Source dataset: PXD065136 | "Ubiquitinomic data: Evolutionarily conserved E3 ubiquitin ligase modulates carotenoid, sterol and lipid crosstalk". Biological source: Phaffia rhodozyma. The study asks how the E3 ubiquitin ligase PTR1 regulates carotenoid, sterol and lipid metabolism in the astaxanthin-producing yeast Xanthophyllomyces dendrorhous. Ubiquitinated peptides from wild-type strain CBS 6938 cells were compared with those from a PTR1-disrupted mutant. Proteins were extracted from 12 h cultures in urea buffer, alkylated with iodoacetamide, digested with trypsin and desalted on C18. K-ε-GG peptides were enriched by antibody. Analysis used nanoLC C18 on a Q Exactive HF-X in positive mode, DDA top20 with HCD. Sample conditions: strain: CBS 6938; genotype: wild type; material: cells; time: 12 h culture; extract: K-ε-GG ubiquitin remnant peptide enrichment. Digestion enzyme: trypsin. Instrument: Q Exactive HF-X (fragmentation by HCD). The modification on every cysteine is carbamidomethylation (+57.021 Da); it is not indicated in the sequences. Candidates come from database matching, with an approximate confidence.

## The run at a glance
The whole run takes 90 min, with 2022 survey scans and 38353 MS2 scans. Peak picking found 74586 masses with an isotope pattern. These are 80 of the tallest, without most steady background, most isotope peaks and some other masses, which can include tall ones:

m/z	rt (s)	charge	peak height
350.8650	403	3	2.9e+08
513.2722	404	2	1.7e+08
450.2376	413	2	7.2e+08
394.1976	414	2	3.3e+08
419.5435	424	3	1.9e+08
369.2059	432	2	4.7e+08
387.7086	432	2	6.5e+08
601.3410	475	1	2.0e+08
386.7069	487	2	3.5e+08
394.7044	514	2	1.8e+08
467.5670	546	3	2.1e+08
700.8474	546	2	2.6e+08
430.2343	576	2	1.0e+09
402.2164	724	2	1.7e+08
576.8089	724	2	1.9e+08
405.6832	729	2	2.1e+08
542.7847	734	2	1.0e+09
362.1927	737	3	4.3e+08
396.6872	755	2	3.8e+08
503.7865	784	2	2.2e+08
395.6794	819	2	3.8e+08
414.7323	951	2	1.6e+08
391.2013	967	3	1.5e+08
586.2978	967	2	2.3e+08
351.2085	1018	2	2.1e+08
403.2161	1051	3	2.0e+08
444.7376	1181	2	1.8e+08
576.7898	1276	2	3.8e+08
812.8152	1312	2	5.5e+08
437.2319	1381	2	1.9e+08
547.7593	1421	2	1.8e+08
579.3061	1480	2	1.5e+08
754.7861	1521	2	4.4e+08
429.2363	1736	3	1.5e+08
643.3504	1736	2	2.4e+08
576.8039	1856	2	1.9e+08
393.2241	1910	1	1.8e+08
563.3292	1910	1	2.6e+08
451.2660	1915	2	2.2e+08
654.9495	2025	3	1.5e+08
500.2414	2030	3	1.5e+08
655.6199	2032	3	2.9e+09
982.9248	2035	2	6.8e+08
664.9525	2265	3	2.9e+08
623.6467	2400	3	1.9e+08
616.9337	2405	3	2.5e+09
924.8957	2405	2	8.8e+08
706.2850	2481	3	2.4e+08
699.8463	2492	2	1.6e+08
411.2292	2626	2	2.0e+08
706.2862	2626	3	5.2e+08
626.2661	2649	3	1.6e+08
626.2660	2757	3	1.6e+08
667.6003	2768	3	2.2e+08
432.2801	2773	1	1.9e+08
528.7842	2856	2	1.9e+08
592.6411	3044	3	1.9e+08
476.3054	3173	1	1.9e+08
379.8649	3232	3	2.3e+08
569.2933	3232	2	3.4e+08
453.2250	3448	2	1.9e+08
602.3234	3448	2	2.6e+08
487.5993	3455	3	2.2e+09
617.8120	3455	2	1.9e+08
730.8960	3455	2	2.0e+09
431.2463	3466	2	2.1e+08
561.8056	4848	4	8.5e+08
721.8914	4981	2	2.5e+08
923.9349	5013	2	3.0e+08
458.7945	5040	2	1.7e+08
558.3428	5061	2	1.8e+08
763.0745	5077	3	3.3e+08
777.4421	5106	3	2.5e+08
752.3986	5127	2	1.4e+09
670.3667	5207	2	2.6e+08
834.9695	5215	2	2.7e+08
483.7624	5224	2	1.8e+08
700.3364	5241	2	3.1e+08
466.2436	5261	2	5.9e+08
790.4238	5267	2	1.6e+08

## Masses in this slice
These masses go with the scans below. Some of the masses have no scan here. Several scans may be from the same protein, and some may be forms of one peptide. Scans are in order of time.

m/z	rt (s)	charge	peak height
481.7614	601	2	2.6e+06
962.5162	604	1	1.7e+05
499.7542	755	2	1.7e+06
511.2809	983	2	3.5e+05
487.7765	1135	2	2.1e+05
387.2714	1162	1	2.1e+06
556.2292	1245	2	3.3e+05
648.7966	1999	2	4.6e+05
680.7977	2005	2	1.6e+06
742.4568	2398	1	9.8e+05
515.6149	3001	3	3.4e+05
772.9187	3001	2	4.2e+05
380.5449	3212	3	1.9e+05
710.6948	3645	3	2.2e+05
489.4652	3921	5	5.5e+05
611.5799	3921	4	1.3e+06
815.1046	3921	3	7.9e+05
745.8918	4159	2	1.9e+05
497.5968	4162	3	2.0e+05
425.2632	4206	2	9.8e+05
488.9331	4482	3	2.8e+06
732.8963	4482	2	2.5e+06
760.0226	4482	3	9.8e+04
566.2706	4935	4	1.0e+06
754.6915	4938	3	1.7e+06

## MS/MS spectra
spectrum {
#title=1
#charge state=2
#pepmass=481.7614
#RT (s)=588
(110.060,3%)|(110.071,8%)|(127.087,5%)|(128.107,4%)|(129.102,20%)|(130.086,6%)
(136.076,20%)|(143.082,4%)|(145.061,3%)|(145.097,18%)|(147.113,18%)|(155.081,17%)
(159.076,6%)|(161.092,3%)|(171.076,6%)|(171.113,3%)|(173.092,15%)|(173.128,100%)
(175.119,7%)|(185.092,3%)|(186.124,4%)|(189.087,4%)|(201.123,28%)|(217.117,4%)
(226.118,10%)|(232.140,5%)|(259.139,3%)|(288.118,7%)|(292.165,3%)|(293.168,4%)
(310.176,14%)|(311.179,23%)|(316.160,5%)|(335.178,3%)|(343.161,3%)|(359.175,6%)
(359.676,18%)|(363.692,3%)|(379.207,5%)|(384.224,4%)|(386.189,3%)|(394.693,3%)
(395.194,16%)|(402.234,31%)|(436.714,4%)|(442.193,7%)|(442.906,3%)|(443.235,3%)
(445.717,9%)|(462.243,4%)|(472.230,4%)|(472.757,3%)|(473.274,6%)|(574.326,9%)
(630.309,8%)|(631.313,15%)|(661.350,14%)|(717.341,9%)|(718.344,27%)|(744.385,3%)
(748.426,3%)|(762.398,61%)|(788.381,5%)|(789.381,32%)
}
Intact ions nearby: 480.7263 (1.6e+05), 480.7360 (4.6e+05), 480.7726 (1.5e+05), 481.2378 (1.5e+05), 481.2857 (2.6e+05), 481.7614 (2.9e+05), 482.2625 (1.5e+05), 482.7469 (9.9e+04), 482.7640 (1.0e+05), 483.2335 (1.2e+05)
Candidate: TVTSTAPSAK (very high, 99%)
From: DNA-directed RNA polymerase subunit (A0A0F7SHN3, Phaffia rhodozyma)
What each peak is: {"a2": 173.128, "y8": 762.398, "y4": 402.234, "b2": 201.123, "y1-H2O": 129.102, "y1": 147.113, "y7": 661.350, "y5": 473.274, "y1-NH3": 130.086, "y4-H2O": 384.224, "precursor-H2O 2+": 472.757, "y8-H2O": 744.385}
Probable co-eluting peptide: ATASGGHFGR, charge 2, m/z 480.74; its peaks: b2 173.092, y1 175.119, y2 232.140, y3 379.207, y6 630.309, y7 717.341, y8 788.381

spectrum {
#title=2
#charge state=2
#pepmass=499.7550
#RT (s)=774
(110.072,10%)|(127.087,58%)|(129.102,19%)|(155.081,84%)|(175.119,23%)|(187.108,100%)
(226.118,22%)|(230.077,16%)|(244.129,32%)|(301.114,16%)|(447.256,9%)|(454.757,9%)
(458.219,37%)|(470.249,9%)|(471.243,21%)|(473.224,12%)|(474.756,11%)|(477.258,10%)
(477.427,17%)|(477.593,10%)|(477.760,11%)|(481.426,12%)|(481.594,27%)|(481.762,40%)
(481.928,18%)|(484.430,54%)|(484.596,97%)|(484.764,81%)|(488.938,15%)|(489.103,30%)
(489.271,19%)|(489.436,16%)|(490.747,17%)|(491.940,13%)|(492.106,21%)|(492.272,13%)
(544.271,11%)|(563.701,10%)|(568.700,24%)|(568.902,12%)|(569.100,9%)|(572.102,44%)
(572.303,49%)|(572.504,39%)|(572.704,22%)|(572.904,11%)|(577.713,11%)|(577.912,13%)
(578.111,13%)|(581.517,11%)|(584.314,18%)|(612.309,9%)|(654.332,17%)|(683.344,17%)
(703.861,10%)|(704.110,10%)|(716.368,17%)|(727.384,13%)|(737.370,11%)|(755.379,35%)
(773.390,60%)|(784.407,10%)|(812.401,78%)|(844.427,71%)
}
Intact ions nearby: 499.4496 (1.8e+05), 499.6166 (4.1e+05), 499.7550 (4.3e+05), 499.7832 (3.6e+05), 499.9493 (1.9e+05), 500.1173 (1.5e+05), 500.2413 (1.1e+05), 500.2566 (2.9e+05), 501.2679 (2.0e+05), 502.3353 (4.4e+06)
Candidate: NDAIHAATGK via the M+1 peak (low, 40%)
From: DNA-directed RNA polymerase subunit (A0A0F7SHN3, Phaffia rhodozyma), if the peptide is right
What each peak is: {"y2-NH3": 187.108, "y1-H2O": 129.102, "y6": 584.314, "precursor-NH3 2+": 490.747, "b3": 301.114, "b2": 230.077, "imm H": 110.072, "y5": 447.256}

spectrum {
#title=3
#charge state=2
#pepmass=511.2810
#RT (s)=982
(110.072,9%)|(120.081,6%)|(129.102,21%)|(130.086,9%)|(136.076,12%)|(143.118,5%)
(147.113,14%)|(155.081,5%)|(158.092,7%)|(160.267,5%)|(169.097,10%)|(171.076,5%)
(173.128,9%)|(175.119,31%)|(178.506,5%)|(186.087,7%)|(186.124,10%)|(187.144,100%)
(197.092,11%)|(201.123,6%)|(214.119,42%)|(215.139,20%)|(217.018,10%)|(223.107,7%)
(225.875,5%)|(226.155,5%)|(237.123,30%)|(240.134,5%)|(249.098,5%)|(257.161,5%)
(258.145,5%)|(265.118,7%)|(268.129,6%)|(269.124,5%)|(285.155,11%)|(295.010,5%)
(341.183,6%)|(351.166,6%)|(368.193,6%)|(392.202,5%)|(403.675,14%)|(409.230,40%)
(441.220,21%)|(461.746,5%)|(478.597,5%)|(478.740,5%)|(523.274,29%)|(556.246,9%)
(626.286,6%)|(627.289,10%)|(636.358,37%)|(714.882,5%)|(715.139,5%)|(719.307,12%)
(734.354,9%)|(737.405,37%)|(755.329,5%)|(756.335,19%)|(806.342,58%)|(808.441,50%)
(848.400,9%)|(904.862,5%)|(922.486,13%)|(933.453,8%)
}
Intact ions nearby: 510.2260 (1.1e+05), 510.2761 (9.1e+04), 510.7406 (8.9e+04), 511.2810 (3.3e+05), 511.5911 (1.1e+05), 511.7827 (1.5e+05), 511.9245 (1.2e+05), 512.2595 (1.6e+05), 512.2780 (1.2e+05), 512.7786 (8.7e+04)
Candidate: VNATLNPHR (very high, 99%)
From: DNA-directed RNA polymerase subunit (A0A0F7SHN3, Phaffia rhodozyma)
What each peak is: {"y7": 808.441, "b2": 214.119, "y3": 409.230, "y6": 737.405, "y5": 636.358, "y1": 175.119, "y4": 523.274, "y8": 922.486, "b2-NH3": 197.092, "b3": 285.155, "a2": 186.124, "imm H": 110.072, "y1-NH3": 158.092, "b3-NH3": 268.129, "b4-H2O": 368.193, "a3": 257.161, "y8 2+": 461.746, "y3-NH3": 392.202}

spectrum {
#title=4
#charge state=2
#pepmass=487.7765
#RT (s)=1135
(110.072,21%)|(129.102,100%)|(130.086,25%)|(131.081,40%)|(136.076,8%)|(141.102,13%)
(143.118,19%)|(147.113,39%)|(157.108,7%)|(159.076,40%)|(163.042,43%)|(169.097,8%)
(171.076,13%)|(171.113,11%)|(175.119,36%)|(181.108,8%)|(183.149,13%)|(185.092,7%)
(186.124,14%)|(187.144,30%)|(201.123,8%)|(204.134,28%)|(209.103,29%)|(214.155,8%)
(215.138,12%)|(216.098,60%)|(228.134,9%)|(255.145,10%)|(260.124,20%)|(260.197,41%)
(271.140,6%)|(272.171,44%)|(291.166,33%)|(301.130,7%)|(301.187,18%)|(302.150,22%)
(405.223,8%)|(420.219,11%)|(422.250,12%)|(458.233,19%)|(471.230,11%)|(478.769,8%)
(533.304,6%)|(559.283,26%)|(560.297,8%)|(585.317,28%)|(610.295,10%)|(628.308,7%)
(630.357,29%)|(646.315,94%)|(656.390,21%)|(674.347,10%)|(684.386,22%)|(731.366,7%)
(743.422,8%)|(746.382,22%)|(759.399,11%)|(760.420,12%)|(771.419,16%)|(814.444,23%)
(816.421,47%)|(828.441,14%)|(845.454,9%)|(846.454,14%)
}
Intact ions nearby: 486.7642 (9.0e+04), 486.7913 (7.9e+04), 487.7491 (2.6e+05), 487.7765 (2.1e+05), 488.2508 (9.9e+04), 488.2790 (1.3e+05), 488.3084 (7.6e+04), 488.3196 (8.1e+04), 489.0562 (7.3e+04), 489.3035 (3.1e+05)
Candidate: RVPTMVSGK (very high, 99%)
From: DNA-directed RNA polymerase subunit (A0A0F7SHN3, Phaffia rhodozyma)
What each peak is: {"y1-H2O": 129.102, "y1": 147.113, "y3": 291.166, "y2": 204.134, "b5": 585.317, "y1-NH3": 130.086, "b6": 684.386, "a6": 656.390, "b7": 771.419, "b8": 828.441, "y2-H2O": 186.124, "precursor-H2O 2+": 478.769, "a7": 743.422}
Probable co-eluting peptide: SAGLSTGEPR, charge 2, m/z 487.75; its peaks: b2 159.076, y1 175.119, b3 216.098, y2 272.171, y4 458.233, y5 559.283, y6 646.315, y7 759.399, y8 816.421

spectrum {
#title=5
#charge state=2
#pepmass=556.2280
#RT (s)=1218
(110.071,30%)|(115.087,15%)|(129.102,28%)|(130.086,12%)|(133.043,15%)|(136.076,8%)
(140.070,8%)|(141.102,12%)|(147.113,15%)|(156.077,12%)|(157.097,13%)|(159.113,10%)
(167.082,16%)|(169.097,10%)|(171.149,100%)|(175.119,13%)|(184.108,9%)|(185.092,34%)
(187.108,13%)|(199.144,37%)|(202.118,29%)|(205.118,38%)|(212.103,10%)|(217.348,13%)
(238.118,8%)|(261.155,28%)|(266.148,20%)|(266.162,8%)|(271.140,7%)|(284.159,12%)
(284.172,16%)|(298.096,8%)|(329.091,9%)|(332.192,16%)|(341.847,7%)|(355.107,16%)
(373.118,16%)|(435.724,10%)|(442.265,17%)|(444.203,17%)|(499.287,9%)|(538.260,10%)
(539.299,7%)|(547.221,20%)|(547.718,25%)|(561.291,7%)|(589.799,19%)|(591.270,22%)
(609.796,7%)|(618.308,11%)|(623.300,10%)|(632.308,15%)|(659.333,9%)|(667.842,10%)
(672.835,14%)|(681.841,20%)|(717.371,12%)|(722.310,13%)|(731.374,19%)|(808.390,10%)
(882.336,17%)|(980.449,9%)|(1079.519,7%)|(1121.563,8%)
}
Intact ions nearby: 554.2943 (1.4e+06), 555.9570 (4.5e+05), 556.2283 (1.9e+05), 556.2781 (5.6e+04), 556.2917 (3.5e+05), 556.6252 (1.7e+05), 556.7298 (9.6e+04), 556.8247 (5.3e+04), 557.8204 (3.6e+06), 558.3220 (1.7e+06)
Candidate: QTCMFCHK (very high, 99%)
From: DNA-directed RNA polymerase subunit (A0A0F7SHN3, Phaffia rhodozyma)
What each peak is: {"imm H": 110.071, "a2": 202.118, "y1-H2O": 129.102, "precursor-NH3 2+": 547.718, "y4": 591.270, "precursor-H2O 2+": 547.221, "y3": 444.203, "y6": 882.336, "b3-NH3": 373.118, "y2": 284.172, "imm C(cam)": 133.043, "y1": 147.113, "y5": 722.310, "y1-NH3": 130.086, "b2-H2O": 212.103, "y2-H2O": 266.162}

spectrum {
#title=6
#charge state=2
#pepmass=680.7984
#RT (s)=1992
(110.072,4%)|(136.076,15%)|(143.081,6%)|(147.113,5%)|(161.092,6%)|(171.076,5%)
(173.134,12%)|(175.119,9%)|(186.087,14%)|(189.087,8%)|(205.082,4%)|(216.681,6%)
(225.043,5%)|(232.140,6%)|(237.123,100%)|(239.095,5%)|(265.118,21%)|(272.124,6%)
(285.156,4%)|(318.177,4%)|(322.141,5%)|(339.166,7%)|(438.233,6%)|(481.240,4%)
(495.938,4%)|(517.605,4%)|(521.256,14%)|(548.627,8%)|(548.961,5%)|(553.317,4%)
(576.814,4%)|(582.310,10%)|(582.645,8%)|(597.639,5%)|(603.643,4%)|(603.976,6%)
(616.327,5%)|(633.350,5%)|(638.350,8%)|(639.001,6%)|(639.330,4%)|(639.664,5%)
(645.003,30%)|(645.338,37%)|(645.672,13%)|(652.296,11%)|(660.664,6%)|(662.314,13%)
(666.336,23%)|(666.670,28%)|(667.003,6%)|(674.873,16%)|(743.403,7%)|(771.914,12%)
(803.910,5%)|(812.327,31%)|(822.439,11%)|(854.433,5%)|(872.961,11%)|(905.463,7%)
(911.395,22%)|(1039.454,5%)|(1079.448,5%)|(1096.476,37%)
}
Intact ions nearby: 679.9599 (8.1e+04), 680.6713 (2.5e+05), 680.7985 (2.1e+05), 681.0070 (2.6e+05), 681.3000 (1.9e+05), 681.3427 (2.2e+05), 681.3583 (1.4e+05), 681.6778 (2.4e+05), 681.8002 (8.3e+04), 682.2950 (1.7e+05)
Candidate: TYGQVCMGSTEK (very high, 99%)
From: Protein phosphatase (A0A0F7SU59, Phaffia rhodozyma)
What each peak is: {"a2": 237.123, "y10": 1096.476, "y7": 812.327, "y8": 911.395, "b2": 265.118, "imm Y": 136.076, "y5": 521.256, "y6": 652.296, "y10-NH3": 1079.448, "y1": 147.113, "b3": 322.141, "y9": 1039.454, "int. GQV": 285.156}

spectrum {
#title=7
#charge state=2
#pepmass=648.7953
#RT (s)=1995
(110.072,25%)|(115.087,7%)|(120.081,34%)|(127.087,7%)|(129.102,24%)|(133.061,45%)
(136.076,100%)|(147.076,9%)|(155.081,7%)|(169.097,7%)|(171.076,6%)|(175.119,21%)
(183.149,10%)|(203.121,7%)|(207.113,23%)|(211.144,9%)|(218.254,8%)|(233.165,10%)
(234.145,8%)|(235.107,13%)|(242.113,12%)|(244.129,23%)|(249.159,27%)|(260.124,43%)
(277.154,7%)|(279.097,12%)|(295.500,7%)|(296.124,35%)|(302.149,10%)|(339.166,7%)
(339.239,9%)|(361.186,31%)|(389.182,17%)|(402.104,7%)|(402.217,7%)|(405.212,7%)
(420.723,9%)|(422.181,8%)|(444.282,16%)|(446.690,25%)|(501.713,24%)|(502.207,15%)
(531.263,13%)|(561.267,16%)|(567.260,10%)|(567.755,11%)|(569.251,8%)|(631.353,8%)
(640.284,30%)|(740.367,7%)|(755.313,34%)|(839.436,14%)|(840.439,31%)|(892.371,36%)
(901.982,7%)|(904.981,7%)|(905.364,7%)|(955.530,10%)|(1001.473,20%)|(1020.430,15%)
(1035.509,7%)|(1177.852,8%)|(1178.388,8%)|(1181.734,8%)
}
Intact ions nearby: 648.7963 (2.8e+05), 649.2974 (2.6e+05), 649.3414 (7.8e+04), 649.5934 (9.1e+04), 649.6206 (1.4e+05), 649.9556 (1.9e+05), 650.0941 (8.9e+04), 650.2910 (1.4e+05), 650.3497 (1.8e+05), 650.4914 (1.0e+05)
Candidate: YLQHDAFSCR (very high, 99%)
From: DNA-directed RNA polymerase subunit (A0A0F7SHN3, Phaffia rhodozyma)
What each peak is: {"imm Y": 136.076, "y7": 892.371, "y6": 755.313, "imm F": 120.081, "y5": 640.284, "a2": 249.159, "imm H": 110.072, "y7 2+": 446.690, "y8-H2O 2+": 501.713, "int. FS-CO": 207.113, "y1": 175.119, "y8-NH3 2+": 502.207, "y8": 1020.430, "int. FS": 235.107, "y9 2+": 567.260, "y3": 422.181, "y4": 569.251, "b3": 405.212, "b2": 277.154}

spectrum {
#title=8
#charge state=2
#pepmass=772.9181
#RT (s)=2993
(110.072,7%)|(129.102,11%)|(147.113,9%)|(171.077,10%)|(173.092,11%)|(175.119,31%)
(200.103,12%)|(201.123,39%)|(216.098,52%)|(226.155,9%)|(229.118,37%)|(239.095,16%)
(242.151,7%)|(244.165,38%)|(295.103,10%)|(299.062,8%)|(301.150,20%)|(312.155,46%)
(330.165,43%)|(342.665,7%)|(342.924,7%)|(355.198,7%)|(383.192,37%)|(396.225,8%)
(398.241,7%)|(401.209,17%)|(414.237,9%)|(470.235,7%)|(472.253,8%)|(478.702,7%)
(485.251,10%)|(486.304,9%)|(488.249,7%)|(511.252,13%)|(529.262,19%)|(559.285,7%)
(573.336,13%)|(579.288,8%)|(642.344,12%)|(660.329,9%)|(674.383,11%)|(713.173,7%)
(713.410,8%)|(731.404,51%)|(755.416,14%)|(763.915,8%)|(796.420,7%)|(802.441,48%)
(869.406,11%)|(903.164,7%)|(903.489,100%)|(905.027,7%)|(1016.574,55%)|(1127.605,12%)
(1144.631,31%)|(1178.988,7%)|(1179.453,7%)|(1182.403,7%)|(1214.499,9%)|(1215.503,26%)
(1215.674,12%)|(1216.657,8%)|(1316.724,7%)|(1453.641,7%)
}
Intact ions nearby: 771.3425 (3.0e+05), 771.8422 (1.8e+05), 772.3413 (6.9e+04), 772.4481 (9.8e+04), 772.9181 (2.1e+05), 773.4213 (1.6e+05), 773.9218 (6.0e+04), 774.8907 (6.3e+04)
Candidate: DLTAQLTAGTSK[+114.0429]PK (very high, 99%)
From: DNA-directed RNA polymerase subunit (A0A0F7SHN3, Phaffia rhodozyma)
What each peak is: {"y8": 903.489, "y9": 1016.574, "y6": 731.404, "y7": 802.441, "b3-H2O": 312.155, "b3": 330.165, "a2": 201.123, "y2": 244.165, "b2": 229.118, "b4-H2O": 383.192, "y10": 1144.631, "int. TAQ": 301.150, "b5": 529.262, "y4": 573.336, "b5-H2O": 511.252, "y10-NH3": 1127.605, "int. AQ": 200.103, "b6": 642.344, "y11": 1215.674, "y5": 674.383, "int. TA": 173.092, "y1-H2O": 129.102, "y3": 486.304, "y1": 147.113, "y2-H2O": 226.155, "int. LTAQ": 414.237, "precursor-H2O 2+": 763.915, "b8-H2O": 796.420, "y12": 1316.724, "int. QL": 242.151, "int. GTSK[+114.0429]": 488.249}

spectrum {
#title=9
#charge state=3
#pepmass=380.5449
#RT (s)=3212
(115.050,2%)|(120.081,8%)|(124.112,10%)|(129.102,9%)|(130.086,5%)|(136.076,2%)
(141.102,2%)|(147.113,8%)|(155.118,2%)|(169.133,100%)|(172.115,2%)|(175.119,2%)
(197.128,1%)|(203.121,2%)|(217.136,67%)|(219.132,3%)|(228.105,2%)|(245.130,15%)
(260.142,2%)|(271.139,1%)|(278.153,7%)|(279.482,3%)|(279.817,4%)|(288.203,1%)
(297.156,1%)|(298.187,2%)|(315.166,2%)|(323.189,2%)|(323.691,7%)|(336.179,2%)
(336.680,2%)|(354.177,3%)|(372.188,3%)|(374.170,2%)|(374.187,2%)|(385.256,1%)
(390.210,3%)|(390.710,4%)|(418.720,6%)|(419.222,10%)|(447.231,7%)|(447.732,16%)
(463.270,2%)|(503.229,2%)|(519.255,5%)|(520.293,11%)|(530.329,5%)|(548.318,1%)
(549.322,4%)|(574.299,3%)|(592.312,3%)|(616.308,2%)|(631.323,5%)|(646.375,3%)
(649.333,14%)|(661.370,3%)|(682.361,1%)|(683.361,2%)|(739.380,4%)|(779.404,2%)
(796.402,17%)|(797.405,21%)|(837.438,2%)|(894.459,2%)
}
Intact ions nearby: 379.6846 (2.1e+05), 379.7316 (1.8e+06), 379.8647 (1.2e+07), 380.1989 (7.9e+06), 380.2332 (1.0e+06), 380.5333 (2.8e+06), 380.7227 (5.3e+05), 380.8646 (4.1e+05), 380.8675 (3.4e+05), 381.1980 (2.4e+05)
Candidate: unknown

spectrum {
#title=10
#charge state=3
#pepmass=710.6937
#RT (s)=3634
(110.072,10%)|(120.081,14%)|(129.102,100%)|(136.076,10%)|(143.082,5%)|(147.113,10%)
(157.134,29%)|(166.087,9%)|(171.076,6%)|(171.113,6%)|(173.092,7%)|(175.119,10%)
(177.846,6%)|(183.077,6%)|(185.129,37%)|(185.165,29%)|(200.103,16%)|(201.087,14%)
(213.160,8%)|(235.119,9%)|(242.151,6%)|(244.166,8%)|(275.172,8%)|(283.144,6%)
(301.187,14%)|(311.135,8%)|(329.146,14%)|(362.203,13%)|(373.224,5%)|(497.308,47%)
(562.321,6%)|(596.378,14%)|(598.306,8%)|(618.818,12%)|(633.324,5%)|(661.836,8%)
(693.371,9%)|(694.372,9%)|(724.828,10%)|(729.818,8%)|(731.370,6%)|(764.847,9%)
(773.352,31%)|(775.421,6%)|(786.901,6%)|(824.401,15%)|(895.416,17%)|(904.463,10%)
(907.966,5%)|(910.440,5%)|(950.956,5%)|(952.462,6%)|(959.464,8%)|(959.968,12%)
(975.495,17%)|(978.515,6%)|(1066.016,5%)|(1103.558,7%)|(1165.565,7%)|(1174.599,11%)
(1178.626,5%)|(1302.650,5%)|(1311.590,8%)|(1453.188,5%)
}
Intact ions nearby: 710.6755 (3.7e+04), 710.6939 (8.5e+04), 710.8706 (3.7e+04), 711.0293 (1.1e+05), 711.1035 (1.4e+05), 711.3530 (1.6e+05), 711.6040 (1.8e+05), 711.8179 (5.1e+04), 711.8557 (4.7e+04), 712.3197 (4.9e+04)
Candidate: LVKPFPHNNMQMMTVSGAK (very high, 99%)
From: DNA-directed RNA polymerase subunit (A0A0F7SHN3, Phaffia rhodozyma)
What each peak is: {"y1-H2O": 129.102, "y14 2+": 773.352, "a2": 185.165, "y16 2+": 895.416, "y8": 824.401, "imm F": 120.081, "y4": 362.203, "y17 2+ M+1": 959.968, "y1": 147.113, "y13 2+": 724.828, "imm H": 110.072, "y14-NH3 2+": 764.847, "y3": 275.172, "y12": 1311.590, "y17 2+": 959.464, "b2": 213.160, "y4-NH3 2+": 173.092, "y6": 562.321, "y9": 952.462, "b10": 1178.626, "y17-NH3 2+": 950.956, "int. KPF": 373.224}

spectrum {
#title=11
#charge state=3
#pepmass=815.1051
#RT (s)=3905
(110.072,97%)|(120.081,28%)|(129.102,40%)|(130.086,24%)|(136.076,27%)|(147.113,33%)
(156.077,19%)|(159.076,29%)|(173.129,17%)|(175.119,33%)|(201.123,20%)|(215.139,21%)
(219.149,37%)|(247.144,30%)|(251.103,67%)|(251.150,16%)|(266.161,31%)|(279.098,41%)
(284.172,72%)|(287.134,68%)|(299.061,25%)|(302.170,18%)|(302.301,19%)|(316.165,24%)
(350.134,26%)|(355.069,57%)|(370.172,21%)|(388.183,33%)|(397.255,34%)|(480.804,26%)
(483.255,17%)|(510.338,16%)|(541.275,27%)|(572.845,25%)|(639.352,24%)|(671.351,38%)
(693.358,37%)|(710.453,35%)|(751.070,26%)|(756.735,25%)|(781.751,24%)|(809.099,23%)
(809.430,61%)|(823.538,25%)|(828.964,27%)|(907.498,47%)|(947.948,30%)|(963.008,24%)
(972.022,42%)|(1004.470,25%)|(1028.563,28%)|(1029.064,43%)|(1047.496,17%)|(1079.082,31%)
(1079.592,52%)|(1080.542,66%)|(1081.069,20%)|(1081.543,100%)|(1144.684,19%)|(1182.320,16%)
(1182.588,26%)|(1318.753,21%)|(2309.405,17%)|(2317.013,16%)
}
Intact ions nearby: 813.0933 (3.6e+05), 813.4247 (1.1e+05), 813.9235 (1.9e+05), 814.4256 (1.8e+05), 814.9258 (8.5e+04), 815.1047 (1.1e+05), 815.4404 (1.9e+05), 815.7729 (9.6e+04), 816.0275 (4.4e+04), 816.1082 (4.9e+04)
Candidate: TGQTLEGTHSISSPSHISLLIHK (very high, 99%)
From: DNA-dependent RNA polymerase I (A0A0F7SF69, Phaffia rhodozyma)
What each peak is: {"imm H": 110.072, "y2": 284.172, "b3": 287.134, "precursor-NH3 3+": 809.430, "y20 2+ M+1": 1079.592, "y17 2+": 907.498, "y19 2+ M+1": 1029.064, "y18 2+": 972.022, "y1-H2O": 129.102, "y6": 710.453, "y3": 397.255, "y1": 147.113, "b4": 388.183, "y20 2+": 1079.082, "y2-H2O": 266.161, "b2": 159.076, "y19 2+": 1028.563, "y8 2+": 480.804, "y10 2+": 572.845, "y7": 823.538, "y1-NH3": 130.086, "y18-H2O 2+": 963.008, "precursor-H2O 3+": 809.099, "b4-H2O": 370.172, "y12": 1318.753, "int. TL": 215.139, "int. SI": 201.123, "y10": 1144.684, "b5-H2O": 483.255, "int. SI-CO": 173.129, "y4": 510.338, "int. HI": 251.150}

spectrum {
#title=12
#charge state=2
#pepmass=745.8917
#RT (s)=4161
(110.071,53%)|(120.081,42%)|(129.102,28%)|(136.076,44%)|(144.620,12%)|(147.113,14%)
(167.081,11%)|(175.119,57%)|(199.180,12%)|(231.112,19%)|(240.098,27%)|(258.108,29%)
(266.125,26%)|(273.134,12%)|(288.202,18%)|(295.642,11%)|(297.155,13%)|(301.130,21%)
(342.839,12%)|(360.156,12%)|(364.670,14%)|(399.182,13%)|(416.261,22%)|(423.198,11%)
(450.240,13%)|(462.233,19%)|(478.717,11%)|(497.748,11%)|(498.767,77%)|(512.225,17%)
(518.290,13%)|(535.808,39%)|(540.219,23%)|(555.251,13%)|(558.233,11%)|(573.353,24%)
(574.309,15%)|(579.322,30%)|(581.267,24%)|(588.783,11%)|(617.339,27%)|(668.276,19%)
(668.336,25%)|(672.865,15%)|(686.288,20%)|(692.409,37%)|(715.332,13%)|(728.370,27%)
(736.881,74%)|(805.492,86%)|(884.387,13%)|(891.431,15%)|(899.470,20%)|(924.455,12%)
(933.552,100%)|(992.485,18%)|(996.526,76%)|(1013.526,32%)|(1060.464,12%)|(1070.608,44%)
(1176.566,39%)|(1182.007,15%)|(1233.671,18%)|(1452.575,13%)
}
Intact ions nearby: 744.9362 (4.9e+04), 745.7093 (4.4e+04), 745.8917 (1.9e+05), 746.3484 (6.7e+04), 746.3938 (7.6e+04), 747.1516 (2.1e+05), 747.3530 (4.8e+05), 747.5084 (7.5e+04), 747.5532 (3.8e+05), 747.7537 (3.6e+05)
Candidate: EQYHQLLYGALR (very high, 99%)
From: DNA-directed RNA polymerase subunit (A0A0F7SHN3, Phaffia rhodozyma)
What each peak is: {"y8": 933.552, "y7": 805.492, "precursor-H2O 2+": 736.881, "y1": 175.119, "imm H": 110.071, "imm Y": 136.076, "y9": 1070.608, "y9 2+": 535.808, "y6": 692.409, "y5": 579.322, "b2": 258.108, "y10 2+": 617.339, "b2-H2O": 240.098, "int. HQ": 266.125, "b4-H2O": 540.219, "y4": 416.261, "int. YH": 301.130, "b5": 686.288, "b5-H2O": 668.276, "y2": 288.202, "y10": 1233.671, "int. YH-CO": 273.134, "b4": 558.233}

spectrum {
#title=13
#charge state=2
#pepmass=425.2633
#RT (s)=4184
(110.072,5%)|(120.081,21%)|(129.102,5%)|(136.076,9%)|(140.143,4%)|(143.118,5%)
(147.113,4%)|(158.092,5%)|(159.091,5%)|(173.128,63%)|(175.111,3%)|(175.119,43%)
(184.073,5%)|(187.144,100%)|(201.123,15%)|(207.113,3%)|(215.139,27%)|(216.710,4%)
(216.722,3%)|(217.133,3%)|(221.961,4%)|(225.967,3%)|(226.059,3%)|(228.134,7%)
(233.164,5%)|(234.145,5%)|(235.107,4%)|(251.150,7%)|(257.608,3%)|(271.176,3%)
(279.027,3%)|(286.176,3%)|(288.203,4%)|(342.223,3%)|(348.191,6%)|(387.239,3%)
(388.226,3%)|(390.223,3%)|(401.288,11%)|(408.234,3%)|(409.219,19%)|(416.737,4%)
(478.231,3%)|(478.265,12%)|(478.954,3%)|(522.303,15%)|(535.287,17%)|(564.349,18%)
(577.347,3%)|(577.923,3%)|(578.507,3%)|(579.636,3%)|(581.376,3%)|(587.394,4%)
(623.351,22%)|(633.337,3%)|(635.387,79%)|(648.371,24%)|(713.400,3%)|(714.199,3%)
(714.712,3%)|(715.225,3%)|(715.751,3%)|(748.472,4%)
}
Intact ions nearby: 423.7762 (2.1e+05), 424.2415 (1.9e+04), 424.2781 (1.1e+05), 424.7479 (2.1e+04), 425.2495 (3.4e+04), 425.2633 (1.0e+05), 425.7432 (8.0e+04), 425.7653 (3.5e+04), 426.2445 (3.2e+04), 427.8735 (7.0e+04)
Candidate: TLAYLLR (very high, 99%)
From: 2'-phosphotransferase (A0A0F7SGS4, Phaffia rhodozyma)
What each peak is: {"a2": 187.144, "y5": 635.387, "y1": 175.119, "b2": 215.139, "y4": 564.349, "y3": 401.288, "imm Y": 136.076, "int. LAY": 348.191, "y1-NH3": 158.092, "y6": 748.472, "int. AY": 235.107, "y2": 288.203, "y2-NH3": 271.176, "b3": 286.176, "int. AY-CO": 207.113}

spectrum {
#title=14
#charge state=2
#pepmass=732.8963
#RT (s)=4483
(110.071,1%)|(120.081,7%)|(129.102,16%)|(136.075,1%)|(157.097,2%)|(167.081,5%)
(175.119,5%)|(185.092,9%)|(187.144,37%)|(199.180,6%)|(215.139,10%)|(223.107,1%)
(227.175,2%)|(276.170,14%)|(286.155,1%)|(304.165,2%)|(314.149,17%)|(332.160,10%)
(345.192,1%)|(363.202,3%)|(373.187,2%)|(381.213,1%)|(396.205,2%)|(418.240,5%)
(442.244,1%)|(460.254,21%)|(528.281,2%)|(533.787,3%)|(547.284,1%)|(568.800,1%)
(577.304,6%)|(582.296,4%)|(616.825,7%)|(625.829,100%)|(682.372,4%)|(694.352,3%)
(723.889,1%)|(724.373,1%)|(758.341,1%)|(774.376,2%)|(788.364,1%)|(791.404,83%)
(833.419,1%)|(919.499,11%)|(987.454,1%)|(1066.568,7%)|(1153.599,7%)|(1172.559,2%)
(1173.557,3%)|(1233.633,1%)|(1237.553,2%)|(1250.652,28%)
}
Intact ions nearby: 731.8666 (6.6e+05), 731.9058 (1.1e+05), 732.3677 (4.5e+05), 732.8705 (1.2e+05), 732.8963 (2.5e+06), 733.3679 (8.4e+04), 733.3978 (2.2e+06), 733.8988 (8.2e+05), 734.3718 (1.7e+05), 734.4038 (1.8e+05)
Candidate: TLPSFKPFETAAR (very high, 99%)
From: DNA-directed RNA polymerase subunit (A0A0F7SHN3, Phaffia rhodozyma)
What each peak is: {"y11 2+": 625.829, "y7": 791.404, "a2": 187.144, "y11": 1250.652, "y8 2+": 460.254, "int. PSF-H2O": 314.149, "int. FK": 276.170, "y8": 919.499, "int. PSF": 332.160, "b2": 215.139, "int. PS": 185.092, "y10": 1153.599, "y11-H2O 2+": 616.825, "imm F": 120.081, "y9": 1066.568, "y10 2+": 577.304, "y4": 418.240, "int. PS-H2O": 167.081, "y1": 175.119, "y12 2+": 682.372, "y9 2+": 533.787, "y6": 694.352, "int. SFK": 363.202, "int. PS-CO": 157.097, "y7 2+": 396.205, "b5-H2O": 528.281, "y7-NH3": 774.376, "y11-NH3": 1233.633, "precursor-H2O 2+": 723.889, "b4-H2O": 381.213, "y5": 547.284, "int. SFK-H2O": 345.192}

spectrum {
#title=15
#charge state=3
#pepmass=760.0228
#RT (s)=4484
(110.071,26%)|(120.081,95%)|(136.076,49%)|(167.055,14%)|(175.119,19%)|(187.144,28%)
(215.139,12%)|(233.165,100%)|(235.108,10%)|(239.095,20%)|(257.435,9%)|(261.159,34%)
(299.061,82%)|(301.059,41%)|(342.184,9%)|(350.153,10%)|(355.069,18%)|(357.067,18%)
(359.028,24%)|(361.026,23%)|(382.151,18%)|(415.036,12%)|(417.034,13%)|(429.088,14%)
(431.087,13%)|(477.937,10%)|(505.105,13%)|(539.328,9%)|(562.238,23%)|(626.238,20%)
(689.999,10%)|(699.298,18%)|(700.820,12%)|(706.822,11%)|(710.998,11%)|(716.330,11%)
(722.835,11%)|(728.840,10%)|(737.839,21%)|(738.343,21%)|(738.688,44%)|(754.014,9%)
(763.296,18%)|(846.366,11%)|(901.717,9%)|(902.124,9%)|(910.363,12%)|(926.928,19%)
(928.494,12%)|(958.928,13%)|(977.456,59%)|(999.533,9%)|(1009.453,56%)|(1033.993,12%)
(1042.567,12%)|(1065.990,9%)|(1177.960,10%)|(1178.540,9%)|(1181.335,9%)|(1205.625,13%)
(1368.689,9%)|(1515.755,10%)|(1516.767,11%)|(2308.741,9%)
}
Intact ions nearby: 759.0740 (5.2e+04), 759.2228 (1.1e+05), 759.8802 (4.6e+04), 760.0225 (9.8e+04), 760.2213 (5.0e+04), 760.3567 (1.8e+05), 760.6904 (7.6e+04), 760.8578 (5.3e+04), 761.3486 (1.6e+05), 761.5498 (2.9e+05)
Candidate: FLTGIRPQEYYFHCM[+15.9949]SGR (very high, 99%)
From: DNA-directed RNA polymerase subunit (A0A0F7SHN3, Phaffia rhodozyma)
What each peak is: {"a2": 233.165, "imm F": 120.081, "y16-CH4SO 2+": 977.456, "y16 2+": 1009.453, "imm Y": 136.076, "precursor-CH4SO 3+": 738.688, "b2": 261.159, "imm H": 110.071, "y5-CH4SO": 562.238, "y5": 626.238, "y1": 175.119, "y15-CH4SO 2+": 926.928, "y6-CH4SO": 699.298, "y6": 763.296, "y6 2+": 382.151, "y15 2+": 958.928, "b10": 1205.625, "b9": 1042.567, "y7": 910.363, "y17-CH4SO 2+": 1033.993, "y7-CH4SO": 846.366, "b12 M+1": 1516.767, "y17 3+": 710.998, "y6-CH4SO 2+": 350.153, "b12": 1515.755, "precursor-H2O 3+": 754.014, "y17 2+": 1065.990, "b11": 1368.689}

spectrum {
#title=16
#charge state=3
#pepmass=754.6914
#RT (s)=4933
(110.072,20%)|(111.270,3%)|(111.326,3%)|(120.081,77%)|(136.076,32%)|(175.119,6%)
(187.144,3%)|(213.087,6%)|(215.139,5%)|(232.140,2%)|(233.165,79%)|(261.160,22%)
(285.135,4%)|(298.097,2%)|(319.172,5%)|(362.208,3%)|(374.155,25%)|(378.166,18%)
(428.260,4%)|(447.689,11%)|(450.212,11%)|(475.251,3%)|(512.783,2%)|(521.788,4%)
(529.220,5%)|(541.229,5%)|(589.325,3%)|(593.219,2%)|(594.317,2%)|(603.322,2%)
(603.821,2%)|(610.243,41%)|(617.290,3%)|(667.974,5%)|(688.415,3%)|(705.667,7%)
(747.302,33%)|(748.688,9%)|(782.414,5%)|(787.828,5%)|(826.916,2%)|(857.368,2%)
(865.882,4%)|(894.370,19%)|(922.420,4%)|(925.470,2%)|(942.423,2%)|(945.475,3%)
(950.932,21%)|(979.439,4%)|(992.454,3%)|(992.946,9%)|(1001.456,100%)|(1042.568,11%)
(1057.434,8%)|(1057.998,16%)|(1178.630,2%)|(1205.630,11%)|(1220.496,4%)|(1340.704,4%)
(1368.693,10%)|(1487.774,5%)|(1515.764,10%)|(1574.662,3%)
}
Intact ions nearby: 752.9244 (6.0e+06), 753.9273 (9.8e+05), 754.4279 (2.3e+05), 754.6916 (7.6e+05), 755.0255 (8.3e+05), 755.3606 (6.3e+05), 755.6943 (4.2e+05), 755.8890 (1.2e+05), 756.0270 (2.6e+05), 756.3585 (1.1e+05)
Compared with scan 15, this peptide measures about 15.99 Da lighter. Recurring here: scan 15's b2, b9, b10, b11, b12 and y1. Shifted by that mass, divided by the ion's charge: that scan's y5 to 610.243, y6 to 747.302, y6 2+ to 374.155, y7 to 894.370, y15 2+ to 950.932.
Candidate: FLTGIRPQEYYFHCMSGR (very high, 99%)
From: DNA-directed RNA polymerase subunit (A0A0F7SHN3, Phaffia rhodozyma)
What each peak is: {"y16 2+": 1001.456, "a2": 233.165, "imm F": 120.081, "y5": 610.243, "y6": 747.302, "imm Y": 136.076, "y6 2+": 374.155, "b2": 261.160, "y15 2+": 950.932, "imm H": 110.072, "y7": 894.370, "y17 2+": 1057.998, "b9": 1042.568, "y4": 450.212, "y7 2+": 447.689, "b10": 1205.630, "b11": 1368.693, "b12": 1515.764, "y16-NH3 2+": 992.946, "precursor-H2O 3+": 748.688, "y8": 1057.434, "y17 3+": 705.667, "y1": 175.119, "y12 2+": 787.828, "y3": 319.172, "a12": 1487.774, "y8 2+": 529.220, "y16 3+": 667.974, "int. LT": 215.139, "int. FH": 285.135, "a11": 1340.704, "y13 2+": 865.882, "b9 2+": 521.788, "y9": 1220.496, "int. TGIR": 428.260, "y14 2+": 922.420, "b6": 688.415, "int. LT-CO": 187.144, "b3": 362.208, "y16-H2O 2+": 992.454, "y12": 1574.662, "b13 2+": 826.916, "y5-NH3": 593.219, "int. HC": 298.097, "b10 2+ M+1": 603.821, "b10-H2O 2+": 594.317, "y2": 232.140, "y15-NH3 2+": 942.423, "y13-NH3 2+": 857.368, "b9-H2O 2+": 512.783, "b10 2+": 603.322}

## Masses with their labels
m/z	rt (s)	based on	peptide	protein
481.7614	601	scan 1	TVTSTAPSAK	DNA-directed RNA polymerase subunit (A0A0F7SHN3)
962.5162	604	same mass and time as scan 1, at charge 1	TVTSTAPSAK	DNA-directed RNA polymerase subunit (A0A0F7SHN3)
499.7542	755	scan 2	NDAIHAATGK via the M+1 peak (only a guess)	DNA-directed RNA polymerase subunit (A0A0F7SHN3), if the peptide is right
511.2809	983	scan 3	VNATLNPHR	DNA-directed RNA polymerase subunit (A0A0F7SHN3)
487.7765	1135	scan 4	RVPTMVSGK	DNA-directed RNA polymerase subunit (A0A0F7SHN3)
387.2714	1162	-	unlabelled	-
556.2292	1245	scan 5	QTCMFCHK	DNA-directed RNA polymerase subunit (A0A0F7SHN3)
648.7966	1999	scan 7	YLQHDAFSCR	DNA-directed RNA polymerase subunit (A0A0F7SHN3)
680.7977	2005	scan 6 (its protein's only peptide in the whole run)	TYGQVCMGSTEK	Protein phosphatase (A0A0F7SU59) (rests on one peptide)
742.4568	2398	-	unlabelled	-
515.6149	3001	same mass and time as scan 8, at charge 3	DLTAQLTAGTSK[+114.0429]PK	DNA-directed RNA polymerase subunit (A0A0F7SHN3)
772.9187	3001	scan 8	DLTAQLTAGTSK[+114.0429]PK	DNA-directed RNA polymerase subunit (A0A0F7SHN3)
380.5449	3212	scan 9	unlabelled	-
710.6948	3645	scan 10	LVKPFPHNNMQMMTVSGAK	DNA-directed RNA polymerase subunit (A0A0F7SHN3)
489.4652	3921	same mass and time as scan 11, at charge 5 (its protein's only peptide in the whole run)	TGQTLEGTHSISSPSHISLLIHK	DNA-dependent RNA polymerase I (A0A0F7SF69) (rests on one peptide)
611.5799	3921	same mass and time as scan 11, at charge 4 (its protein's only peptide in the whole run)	TGQTLEGTHSISSPSHISLLIHK	DNA-dependent RNA polymerase I (A0A0F7SF69) (rests on one peptide)
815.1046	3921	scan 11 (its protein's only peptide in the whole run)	TGQTLEGTHSISSPSHISLLIHK	DNA-dependent RNA polymerase I (A0A0F7SF69) (rests on one peptide)
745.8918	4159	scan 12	EQYHQLLYGALR	DNA-directed RNA polymerase subunit (A0A0F7SHN3)
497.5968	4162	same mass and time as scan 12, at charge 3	EQYHQLLYGALR	DNA-directed RNA polymerase subunit (A0A0F7SHN3)
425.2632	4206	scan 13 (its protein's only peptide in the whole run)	TLAYLLR	2'-phosphotransferase (A0A0F7SGS4) (rests on one peptide)
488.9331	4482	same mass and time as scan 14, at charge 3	TLPSFKPFETAAR	DNA-directed RNA polymerase subunit (A0A0F7SHN3)
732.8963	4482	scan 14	TLPSFKPFETAAR	DNA-directed RNA polymerase subunit (A0A0F7SHN3)
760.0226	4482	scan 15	FLTGIRPQEYYFHCM[+15.9949]SGR	DNA-directed RNA polymerase subunit (A0A0F7SHN3)
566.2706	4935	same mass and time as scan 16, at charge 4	FLTGIRPQEYYFHCMSGR	DNA-directed RNA polymerase subunit (A0A0F7SHN3)
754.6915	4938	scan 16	FLTGIRPQEYYFHCMSGR	DNA-directed RNA polymerase subunit (A0A0F7SHN3)

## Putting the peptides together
- Scans 1, 3, 4, 5, 7, 8, 10, 12, 14, 15 and 16: 10 peptides of DNA-directed RNA polymerase subunit (A0A0F7SHN3, Phaffia rhodozyma). These scans cover residues 101-108, 373-382, 441-454, 753-764, 883-892, 974-1001, 1023-1044 and 1053-1070 of its 1752 residues. Scan 2 may belong here too.